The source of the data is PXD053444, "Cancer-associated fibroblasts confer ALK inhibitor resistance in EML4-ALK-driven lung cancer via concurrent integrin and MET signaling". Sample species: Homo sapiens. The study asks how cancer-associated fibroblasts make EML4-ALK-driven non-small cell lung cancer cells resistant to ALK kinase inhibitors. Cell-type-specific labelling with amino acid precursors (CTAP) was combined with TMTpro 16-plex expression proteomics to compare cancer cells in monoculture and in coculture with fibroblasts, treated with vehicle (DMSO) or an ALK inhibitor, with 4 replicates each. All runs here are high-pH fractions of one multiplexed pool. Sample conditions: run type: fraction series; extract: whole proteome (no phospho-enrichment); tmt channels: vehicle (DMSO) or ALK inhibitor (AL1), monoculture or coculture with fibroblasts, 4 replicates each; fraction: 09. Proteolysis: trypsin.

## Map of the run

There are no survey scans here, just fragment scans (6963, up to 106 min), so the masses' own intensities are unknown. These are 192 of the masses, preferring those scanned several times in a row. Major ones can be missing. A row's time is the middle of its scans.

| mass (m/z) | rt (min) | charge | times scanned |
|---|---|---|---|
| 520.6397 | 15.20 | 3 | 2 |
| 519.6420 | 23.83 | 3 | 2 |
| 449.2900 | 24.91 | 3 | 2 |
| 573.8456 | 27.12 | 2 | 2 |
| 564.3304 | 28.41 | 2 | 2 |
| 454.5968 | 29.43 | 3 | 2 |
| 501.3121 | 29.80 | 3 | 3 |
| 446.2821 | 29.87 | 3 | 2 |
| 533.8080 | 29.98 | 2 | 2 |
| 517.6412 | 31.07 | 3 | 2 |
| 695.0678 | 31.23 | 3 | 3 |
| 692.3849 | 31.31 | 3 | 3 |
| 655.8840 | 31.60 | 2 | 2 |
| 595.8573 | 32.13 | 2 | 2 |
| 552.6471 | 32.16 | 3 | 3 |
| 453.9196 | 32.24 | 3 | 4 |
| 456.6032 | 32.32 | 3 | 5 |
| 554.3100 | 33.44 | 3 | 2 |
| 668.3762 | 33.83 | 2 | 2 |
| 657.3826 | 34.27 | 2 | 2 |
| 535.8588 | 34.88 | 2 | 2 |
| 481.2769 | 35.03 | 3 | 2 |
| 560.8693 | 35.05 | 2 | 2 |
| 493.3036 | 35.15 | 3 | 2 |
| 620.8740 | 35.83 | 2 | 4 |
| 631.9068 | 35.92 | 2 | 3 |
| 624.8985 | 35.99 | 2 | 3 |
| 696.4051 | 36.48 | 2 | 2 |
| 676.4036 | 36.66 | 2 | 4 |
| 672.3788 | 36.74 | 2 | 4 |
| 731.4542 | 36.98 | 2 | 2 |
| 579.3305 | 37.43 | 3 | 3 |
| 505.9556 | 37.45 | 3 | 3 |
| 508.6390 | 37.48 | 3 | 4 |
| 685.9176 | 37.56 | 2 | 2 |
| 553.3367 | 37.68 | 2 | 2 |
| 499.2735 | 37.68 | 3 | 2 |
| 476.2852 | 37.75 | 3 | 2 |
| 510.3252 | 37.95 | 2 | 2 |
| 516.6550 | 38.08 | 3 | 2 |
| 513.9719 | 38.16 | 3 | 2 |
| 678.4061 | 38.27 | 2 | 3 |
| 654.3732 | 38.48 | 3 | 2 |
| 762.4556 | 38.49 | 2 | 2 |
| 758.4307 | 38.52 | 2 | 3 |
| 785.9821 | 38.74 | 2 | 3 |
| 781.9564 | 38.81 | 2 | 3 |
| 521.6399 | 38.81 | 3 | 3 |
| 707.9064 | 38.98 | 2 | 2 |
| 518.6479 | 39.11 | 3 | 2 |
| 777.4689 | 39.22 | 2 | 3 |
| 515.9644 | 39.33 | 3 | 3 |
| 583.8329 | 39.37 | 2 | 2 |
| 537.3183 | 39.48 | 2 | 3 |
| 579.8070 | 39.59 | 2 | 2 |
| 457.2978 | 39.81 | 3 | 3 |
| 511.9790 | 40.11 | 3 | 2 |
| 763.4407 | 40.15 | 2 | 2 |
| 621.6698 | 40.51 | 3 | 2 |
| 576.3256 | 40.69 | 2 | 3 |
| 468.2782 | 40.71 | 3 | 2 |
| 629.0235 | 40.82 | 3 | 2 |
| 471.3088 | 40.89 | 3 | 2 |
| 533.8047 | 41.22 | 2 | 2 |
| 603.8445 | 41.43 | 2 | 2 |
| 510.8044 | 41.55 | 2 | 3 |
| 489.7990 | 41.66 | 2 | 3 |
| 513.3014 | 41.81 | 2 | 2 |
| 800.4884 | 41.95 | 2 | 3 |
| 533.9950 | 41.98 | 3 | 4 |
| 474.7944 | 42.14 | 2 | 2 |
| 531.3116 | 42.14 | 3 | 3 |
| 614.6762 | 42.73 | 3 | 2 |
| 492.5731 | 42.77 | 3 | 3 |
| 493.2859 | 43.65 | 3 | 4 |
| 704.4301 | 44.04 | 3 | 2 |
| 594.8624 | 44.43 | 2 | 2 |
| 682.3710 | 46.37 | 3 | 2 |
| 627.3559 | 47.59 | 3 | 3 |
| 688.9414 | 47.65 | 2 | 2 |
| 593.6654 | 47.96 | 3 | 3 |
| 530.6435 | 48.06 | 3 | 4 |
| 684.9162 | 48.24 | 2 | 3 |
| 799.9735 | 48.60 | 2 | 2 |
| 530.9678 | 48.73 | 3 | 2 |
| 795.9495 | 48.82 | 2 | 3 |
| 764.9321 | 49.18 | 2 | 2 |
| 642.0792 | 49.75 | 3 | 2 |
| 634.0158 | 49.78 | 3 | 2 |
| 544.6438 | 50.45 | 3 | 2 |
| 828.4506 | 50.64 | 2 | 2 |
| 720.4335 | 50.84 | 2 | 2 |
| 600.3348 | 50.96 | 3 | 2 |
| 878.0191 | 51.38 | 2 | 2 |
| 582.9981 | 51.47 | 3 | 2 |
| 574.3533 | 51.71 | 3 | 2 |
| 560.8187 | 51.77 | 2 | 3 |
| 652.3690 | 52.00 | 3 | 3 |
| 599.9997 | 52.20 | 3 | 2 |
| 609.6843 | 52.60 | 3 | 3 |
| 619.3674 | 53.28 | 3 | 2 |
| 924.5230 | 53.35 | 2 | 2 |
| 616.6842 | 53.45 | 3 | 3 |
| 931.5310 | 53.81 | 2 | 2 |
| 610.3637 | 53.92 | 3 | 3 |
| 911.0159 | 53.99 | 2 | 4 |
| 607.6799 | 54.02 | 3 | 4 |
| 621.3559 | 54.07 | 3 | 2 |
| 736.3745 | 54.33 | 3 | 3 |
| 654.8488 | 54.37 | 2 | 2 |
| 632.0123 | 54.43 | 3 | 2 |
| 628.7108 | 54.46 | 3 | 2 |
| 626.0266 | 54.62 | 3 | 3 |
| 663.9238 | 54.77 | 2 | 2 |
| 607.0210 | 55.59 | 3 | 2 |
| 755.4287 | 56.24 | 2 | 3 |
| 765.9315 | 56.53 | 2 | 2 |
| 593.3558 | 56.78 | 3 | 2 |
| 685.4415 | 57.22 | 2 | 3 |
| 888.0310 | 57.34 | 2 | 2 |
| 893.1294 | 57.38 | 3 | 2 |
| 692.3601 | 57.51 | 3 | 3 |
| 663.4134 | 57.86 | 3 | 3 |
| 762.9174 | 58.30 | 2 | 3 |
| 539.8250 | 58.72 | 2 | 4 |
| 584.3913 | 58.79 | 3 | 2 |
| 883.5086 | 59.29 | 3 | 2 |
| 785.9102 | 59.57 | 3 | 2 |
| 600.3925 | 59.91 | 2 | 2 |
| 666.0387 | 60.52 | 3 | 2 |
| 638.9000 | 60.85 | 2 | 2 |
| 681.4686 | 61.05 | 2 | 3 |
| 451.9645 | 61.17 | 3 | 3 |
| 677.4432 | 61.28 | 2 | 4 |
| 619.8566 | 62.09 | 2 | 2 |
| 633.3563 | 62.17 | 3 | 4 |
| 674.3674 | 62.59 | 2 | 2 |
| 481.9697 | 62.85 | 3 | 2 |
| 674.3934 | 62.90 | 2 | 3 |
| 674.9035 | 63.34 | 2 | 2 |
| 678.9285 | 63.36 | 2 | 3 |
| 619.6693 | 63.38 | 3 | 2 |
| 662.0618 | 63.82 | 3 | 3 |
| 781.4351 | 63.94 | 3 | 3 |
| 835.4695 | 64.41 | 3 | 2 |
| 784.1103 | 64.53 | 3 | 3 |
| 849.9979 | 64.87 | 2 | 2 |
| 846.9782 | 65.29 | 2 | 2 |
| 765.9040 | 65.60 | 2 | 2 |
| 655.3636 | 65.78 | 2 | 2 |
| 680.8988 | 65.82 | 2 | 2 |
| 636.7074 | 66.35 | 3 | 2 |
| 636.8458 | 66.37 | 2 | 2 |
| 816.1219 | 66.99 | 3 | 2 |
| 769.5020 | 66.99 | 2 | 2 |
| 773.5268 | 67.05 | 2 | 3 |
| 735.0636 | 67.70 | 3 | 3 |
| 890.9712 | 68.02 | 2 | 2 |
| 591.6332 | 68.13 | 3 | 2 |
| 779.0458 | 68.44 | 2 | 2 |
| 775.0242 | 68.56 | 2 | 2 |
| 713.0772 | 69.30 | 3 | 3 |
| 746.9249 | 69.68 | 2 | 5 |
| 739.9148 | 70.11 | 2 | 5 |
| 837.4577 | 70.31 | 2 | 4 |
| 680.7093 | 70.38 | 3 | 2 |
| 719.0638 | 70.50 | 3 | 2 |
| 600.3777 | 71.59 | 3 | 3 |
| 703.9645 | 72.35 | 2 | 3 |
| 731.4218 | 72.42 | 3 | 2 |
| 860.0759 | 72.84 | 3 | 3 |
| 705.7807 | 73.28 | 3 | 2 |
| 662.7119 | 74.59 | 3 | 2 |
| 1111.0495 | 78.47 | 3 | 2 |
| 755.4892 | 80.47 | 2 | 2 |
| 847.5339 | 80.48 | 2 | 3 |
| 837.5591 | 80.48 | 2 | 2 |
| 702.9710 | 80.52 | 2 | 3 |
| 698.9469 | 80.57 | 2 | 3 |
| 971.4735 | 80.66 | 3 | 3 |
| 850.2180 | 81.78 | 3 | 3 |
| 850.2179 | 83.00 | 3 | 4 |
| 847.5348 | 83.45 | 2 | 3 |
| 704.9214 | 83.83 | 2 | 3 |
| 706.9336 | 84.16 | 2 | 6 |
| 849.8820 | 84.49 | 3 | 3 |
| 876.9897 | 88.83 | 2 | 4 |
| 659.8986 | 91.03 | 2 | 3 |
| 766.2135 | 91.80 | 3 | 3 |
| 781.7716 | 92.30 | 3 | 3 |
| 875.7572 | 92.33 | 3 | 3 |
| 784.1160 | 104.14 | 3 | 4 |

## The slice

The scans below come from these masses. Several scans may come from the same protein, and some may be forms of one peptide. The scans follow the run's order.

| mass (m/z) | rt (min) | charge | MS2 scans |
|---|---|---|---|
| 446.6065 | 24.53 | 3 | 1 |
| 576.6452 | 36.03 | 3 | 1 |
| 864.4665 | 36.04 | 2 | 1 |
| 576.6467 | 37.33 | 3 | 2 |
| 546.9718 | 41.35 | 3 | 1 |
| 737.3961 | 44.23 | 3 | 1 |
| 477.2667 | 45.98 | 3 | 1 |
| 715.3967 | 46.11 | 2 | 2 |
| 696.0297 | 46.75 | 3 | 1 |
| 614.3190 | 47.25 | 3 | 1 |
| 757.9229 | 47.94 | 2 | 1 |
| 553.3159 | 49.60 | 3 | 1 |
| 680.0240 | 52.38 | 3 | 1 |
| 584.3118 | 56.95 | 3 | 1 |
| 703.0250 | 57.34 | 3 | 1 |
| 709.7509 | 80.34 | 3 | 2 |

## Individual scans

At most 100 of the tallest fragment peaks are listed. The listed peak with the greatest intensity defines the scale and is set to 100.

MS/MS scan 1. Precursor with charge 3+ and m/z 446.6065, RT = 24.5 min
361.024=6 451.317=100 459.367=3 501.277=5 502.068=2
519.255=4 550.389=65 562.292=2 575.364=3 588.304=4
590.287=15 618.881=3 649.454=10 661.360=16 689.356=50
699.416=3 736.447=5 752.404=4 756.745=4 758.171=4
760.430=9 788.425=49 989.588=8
Peak labels:
ion	m/z
y1+ +K(+304.21)	451.32
y2+ +V	550.39
y3+ +V	649.45
y8++	575.36
y9++ +S	618.88
b5+	519.26
b6+ +A	590.29
b7+ +V	689.36
b8+ +V	788.43
a6+	562.29
a7+	661.36
a8+	760.43
Best candidate: TSSSRAVVVK(+304.21), 99%
From: Keratin, type II cytoskeletal 8 (KRT8, P05787) (or a close relative)

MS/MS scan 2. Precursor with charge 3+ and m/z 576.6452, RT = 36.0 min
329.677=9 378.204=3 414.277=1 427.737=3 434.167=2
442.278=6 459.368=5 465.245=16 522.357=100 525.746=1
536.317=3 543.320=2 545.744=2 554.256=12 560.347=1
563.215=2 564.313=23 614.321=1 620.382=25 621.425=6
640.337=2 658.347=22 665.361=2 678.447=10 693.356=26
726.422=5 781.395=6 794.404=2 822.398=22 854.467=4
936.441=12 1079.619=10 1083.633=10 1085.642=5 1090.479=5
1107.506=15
Peak labels:
ion	m/z
y2+ +AK(+304.21)	522.36
y3+ +V	621.43
y4+ +G	678.45
b1+ +(+304.21)-C(+57.02)	465.25
b2+ +V	564.31
b3+ +E	693.36
b4+ +E	822.40
b5+ +N	936.44
b7+ +NG	1107.51
b7-NH3+	1090.48
a2+	536.32
a3+	665.36
a4+	794.40
Best candidate: (+304.21)-C(+57.02)VEENNGVAK(+304.21), 99%
From: Neutral amino acid transporter B(0) (SLC1A5, Q15758)

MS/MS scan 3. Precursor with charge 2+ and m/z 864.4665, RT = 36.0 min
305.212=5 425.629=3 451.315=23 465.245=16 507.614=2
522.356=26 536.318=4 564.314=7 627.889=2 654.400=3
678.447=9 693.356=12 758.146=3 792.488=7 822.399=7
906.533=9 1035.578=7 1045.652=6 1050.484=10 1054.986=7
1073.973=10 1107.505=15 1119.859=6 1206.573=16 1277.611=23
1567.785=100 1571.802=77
Same neutral mass as scan 2, in a different charge state and at about the same time. The peaks in common include scan 2's b1+, b2+, b3+, b4+, b7+, y2+ and y4+.
Peak labels:
ion	m/z
y2+ +AK(+304.21)	522.36
y4+ +GV	678.45
y5+ +N	792.49
y6+ +N	906.53
y7+ +E	1035.58
b1+ +(+304.21)-C(+57.02)	465.25
b2+ +V	564.31
b3+ +E	693.36
b4+ +E	822.40
b6+ +NN	1050.48
b7+ +G	1107.51
b8+ +V	1206.57
b9+ +A	1277.61
a2+	536.32
tag ion	305.21
Best candidate: (+304.21)-C(+57.02)VEENNGVAK(+304.21), 99%
From: Neutral amino acid transporter B(0) (SLC1A5, Q15758)

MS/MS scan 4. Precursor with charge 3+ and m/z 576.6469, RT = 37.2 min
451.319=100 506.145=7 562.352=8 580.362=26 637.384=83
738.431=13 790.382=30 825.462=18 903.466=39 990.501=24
Peak labels:
ion	m/z
y1+ +K(+304.21)	451.32
y2+ +E	580.36
y3+ +G	637.38
y4+ +T	738.43
y5+ +S	825.46
b7+	790.38
b8+ +L	903.47
b9+ +S	990.50
y2-H2O+	562.35
Best candidate: TAENFRALSTGEK(+304.21), 99%
From: Peptidyl-prolyl cis-trans isomerase A (PPIA, P62937) (or a close relative)

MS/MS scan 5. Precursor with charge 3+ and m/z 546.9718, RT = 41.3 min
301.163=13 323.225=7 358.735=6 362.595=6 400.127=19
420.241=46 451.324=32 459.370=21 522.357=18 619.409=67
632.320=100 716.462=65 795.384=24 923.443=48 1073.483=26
Peak labels:
ion	m/z
y1+ +K(+304.21)	451.32
y2+ +A	522.36
y3+ +P	619.41
y4+ +P	716.46
y4++	358.74
b1+ +(+304.21)-D	420.24
b3+ +PD	632.32
b4+ +Y	795.38
b5+ +Q	923.44
Best candidate: (+304.21)-DPDYQPPAK(+304.21), 99%
From: Transcriptional repressor CTCF (CTCF, P49711)

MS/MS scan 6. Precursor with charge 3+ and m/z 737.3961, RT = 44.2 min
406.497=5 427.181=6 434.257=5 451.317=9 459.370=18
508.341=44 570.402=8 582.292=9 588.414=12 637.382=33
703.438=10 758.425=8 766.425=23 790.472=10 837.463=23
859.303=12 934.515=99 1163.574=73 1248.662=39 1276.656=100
Peak labels:
ion	m/z
y1+ +K(+304.21)	451.32
y2+ +G	508.34
y3+ +E	637.38
y4+ +E	766.43
y5+ +A	837.46
y6+ +P	934.52
b1+ +(+304.21)-E	434.26
b7+	1163.57
b7++	582.29
b8+ +L	1276.66
b3-H2O+	758.43
a8+	1248.66
int PAEE	427.18
Best candidate: (+304.21)-ERWGSNELPAEEGK(+304.21), 99%
From: Sarcoplasmic/endoplasmic reticulum calcium ATPase 2 (ATP2A2, P16615)

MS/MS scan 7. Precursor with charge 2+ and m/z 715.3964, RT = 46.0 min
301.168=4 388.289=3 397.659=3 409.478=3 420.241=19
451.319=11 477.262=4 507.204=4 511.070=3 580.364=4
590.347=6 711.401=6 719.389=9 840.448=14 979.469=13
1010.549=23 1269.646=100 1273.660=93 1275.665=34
Peak labels:
ion	m/z
y1+ +K(+304.21)	451.32
y2+ +E	580.36
y3+ +M	711.40
y4+ +E	840.45
y6+ +GL	1010.55
b1+ +(+304.21)-D	420.24
b2+ +G	477.26
b3+ +L	590.35
b4+ +E	719.39
b6+ +ME	979.47
Best candidate: (+304.21)-DGLEMEK(+304.21), 99%
From: Translationally-controlled tumor protein (TPT1, P13693)

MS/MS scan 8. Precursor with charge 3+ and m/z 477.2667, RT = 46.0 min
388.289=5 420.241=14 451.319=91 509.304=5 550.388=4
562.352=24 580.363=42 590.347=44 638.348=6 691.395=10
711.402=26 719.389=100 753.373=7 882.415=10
Same neutral mass as scan 7, in a different charge state and at about the same time. Shared peaks include that scan's b1+, b3+, b4+, y1+, y2+ and y3+.
Peak labels:
ion	m/z
y1+ +K(+304.21)	451.32
y2+ +E	580.36
y3+ +M	711.40
b1+ +(+304.21)-D	420.24
b3+ +GL	590.35
b4+ +E	719.39
a3+	562.35
a4+	691.40
Best candidate: (+304.21)-DGLEMEK(+304.21), 98%
From: Translationally-controlled tumor protein (TPT1, P13693)

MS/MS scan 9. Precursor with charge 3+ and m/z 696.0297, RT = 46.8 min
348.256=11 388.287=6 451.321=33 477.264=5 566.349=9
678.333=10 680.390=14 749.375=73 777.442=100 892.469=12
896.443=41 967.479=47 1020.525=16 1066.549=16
Peak labels:
ion	m/z
y1+ +K(+304.21)	451.32
y2+ +D	566.35
y3+ +N	680.39
y4+ +P	777.44
y5+ +D	892.47
y6+ +Q	1020.53
b2+ +(+304.21)-GD	477.26
b5+ +SGG	678.33
b6+ +A	749.38
b7+ +F	896.44
b8+ +A	967.48
b9+ +V	1066.55
Best candidate: (+304.21)-GDSGGAFAVQDPNDK(+304.21), 99%
From: Complement C1s subcomponent (C1S, P09871)

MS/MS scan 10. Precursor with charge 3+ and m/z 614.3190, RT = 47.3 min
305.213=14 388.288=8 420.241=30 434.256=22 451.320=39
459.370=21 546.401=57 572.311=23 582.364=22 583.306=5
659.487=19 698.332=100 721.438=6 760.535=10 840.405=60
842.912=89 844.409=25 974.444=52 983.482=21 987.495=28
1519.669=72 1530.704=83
Peak labels:
ion	m/z
y1+ +K(+304.21)	451.32
y2+ +M	582.36
y4++ +ER	434.26
y6++ +FE	572.31
b1+ +(+304.21)-D	420.24
b2+ +Y	583.31
b3+ +D	698.33
b5+ +FE	974.44
y3-NH3+	721.44
tag ion	305.21
Best candidate: (+304.21)-DYDFEERMK(+304.21), 99%
From: Zinc finger matrin-type protein 2 (ZMAT2, Q96NC0)

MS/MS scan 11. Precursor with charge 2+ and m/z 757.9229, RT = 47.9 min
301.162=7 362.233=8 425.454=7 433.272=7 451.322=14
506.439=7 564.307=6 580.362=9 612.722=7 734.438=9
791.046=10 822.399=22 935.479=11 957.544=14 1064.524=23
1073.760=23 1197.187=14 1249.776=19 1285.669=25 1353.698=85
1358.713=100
Peak labels:
ion	m/z
y1+ +K(+304.21)	451.32
y2+ +E	580.36
b1+ +(+304.21)-G	362.23
b2+ +A	433.27
b3+ +M	564.31
b5+ +EE	822.40
b6+ +L	935.48
b7+ +E	1064.52
Best candidate: (+304.21)-GAMEELEK(+304.21), 90%
From: Mothers against decapentaplegic homolog 5 (SMAD5, Q99717) (or a close relative)

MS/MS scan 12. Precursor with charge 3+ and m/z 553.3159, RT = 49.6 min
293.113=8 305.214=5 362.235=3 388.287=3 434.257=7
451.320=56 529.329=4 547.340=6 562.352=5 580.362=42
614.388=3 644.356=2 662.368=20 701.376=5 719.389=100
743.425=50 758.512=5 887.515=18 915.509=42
Peak labels:
ion	m/z
y1+ +K(+304.21)	451.32
y2+ +E	580.36
y3+ +Y	743.43
b1+ +(+304.21)-E	434.26
b2+ +L	547.34
b3+ +D	662.37
b4+ +G	719.39
b6+ +PV	915.51
y2-H2O+	562.35
b2-H2O+	529.33
b3-H2O+	644.36
b4-H2O+	701.38
a6+	887.52
int YE	293.11
tag ion	305.21
Best candidate: (+304.21)-ELDGPVYEK(+304.21), 99%
From: SLIT-ROBO Rho GTPase-activating protein 1 (SRGAP1, Q7Z6B7)

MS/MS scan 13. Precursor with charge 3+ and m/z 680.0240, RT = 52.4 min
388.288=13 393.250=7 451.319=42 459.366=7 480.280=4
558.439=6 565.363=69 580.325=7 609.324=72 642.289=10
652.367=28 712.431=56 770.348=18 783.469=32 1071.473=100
Peak labels:
ion	m/z
y1+ +K(+304.21)	451.32
y2+ +N	565.36
y3+ +F	712.43
y4+ +A	783.47
b5+	642.29
b6+ +Q	770.35
b9+ +SVD	1071.47
Best candidate: FEEHVQSVDIAAFNK(+304.21), 99%
From: Elongation factor 1-delta (EEF1D, P29692)

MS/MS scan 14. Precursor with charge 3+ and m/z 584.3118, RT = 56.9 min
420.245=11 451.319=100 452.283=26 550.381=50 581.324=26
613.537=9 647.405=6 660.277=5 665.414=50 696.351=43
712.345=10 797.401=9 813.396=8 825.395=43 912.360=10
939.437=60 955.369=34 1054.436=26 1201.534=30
Peak labels:
ion	m/z
y1+ +K(+304.21)	451.32
y3+ +DV	665.41
b1+ +(+304.21)-F	452.28
b2+ +E	581.32
b3+ +D	696.35
b4+ +E	825.40
b5+ +N	939.44
b7+ +FD	1201.53
y3-H2O+	647.41
a4+	797.40
Best candidate: (+304.21)-FEDENFDVK(+304.21), 99%
From: E3 SUMO-protein ligase RanBP2 (RANBP2, P49792)

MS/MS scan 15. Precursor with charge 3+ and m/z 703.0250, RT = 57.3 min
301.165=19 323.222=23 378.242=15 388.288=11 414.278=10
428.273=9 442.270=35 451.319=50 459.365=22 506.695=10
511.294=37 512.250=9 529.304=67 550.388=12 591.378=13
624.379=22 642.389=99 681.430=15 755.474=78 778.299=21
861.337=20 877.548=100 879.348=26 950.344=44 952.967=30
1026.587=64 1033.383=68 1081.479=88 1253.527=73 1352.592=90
Peak labels:
ion	m/z
y9+	1081.48
y11+ +GD	1253.53
y12+ +V	1352.59
b1+ +(+304.21)-H	442.27
b2+ +S	529.30
b3+ +L	642.39
b4+ +L	755.47
b4++	378.24
b7+ +VGD	1026.59
b14++	952.97
b2-H2O+	511.29
b3-H2O+	624.38
a1+	414.28
Best candidate: (+304.21)-HSLLVGDFREDDDTAL, 99%
From: Copper-transporting ATPase 1 (ATP7A, Q04656)

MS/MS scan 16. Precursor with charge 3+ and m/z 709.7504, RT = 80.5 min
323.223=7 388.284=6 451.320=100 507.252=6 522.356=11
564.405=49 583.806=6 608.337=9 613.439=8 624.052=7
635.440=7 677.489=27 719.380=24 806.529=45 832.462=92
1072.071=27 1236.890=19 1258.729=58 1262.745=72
Peak labels:
ion	m/z
y1+ +K(+304.21)	451.32
y2+ +L	564.41
y3+ +L	677.49
y4+ +E	806.53
b3+ +(+304.21)-HNY	719.38
b4+ +L	832.46
Best candidate: (+304.21)-HNYLPFIMELLK(+304.21) at M+1, 99%
From: Ubiquitin carboxyl-terminal hydrolase isozyme L5 (UCHL5, Q9Y5K5)

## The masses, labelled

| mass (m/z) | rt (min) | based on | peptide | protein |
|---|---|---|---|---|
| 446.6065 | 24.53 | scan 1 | TSSSRAVVVK(+304.21) | KRT8 (or a close relative) |
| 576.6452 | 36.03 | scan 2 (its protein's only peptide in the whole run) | (+304.21)-C(+57.02)VEENNGVAK(+304.21) | SLC1A5 (rests on one peptide) |
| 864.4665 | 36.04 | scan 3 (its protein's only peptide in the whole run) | (+304.21)-C(+57.02)VEENNGVAK(+304.21) | SLC1A5 (rests on one peptide) |
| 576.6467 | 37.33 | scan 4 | TAENFRALSTGEK(+304.21) | PPIA (or a close relative) |
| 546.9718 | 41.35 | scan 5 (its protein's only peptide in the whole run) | (+304.21)-DPDYQPPAK(+304.21) | CTCF (rests on one peptide) |
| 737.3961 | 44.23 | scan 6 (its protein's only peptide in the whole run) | (+304.21)-ERWGSNELPAEEGK(+304.21) | ATP2A2 (rests on one peptide) |
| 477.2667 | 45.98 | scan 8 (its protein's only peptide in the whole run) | (+304.21)-DGLEMEK(+304.21) | TPT1 (rests on one peptide) |
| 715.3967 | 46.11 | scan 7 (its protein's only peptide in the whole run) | (+304.21)-DGLEMEK(+304.21) | TPT1 (rests on one peptide) |
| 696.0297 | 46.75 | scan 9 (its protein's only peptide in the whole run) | (+304.21)-GDSGGAFAVQDPNDK(+304.21) | C1S (rests on one peptide) |
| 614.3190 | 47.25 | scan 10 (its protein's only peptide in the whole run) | (+304.21)-DYDFEERMK(+304.21) | ZMAT2 (rests on one peptide) |
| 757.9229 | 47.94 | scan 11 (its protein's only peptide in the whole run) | (+304.21)-GAMEELEK(+304.21) | SMAD5 (or a close relative) (rests on one peptide) |
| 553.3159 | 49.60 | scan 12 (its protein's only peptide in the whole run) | (+304.21)-ELDGPVYEK(+304.21) | SRGAP1 (rests on one peptide) |
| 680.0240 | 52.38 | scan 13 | FEEHVQSVDIAAFNK(+304.21) | EEF1D |
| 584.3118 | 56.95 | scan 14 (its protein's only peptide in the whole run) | (+304.21)-FEDENFDVK(+304.21) | RANBP2 (rests on one peptide) |
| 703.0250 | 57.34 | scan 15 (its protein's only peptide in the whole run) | (+304.21)-HSLLVGDFREDDDTAL | ATP7A (rests on one peptide) |
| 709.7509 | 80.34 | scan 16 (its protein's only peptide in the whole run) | (+304.21)-HNYLPFIMELLK(+304.21) at M+1 | UCHL5 (rests on one peptide) |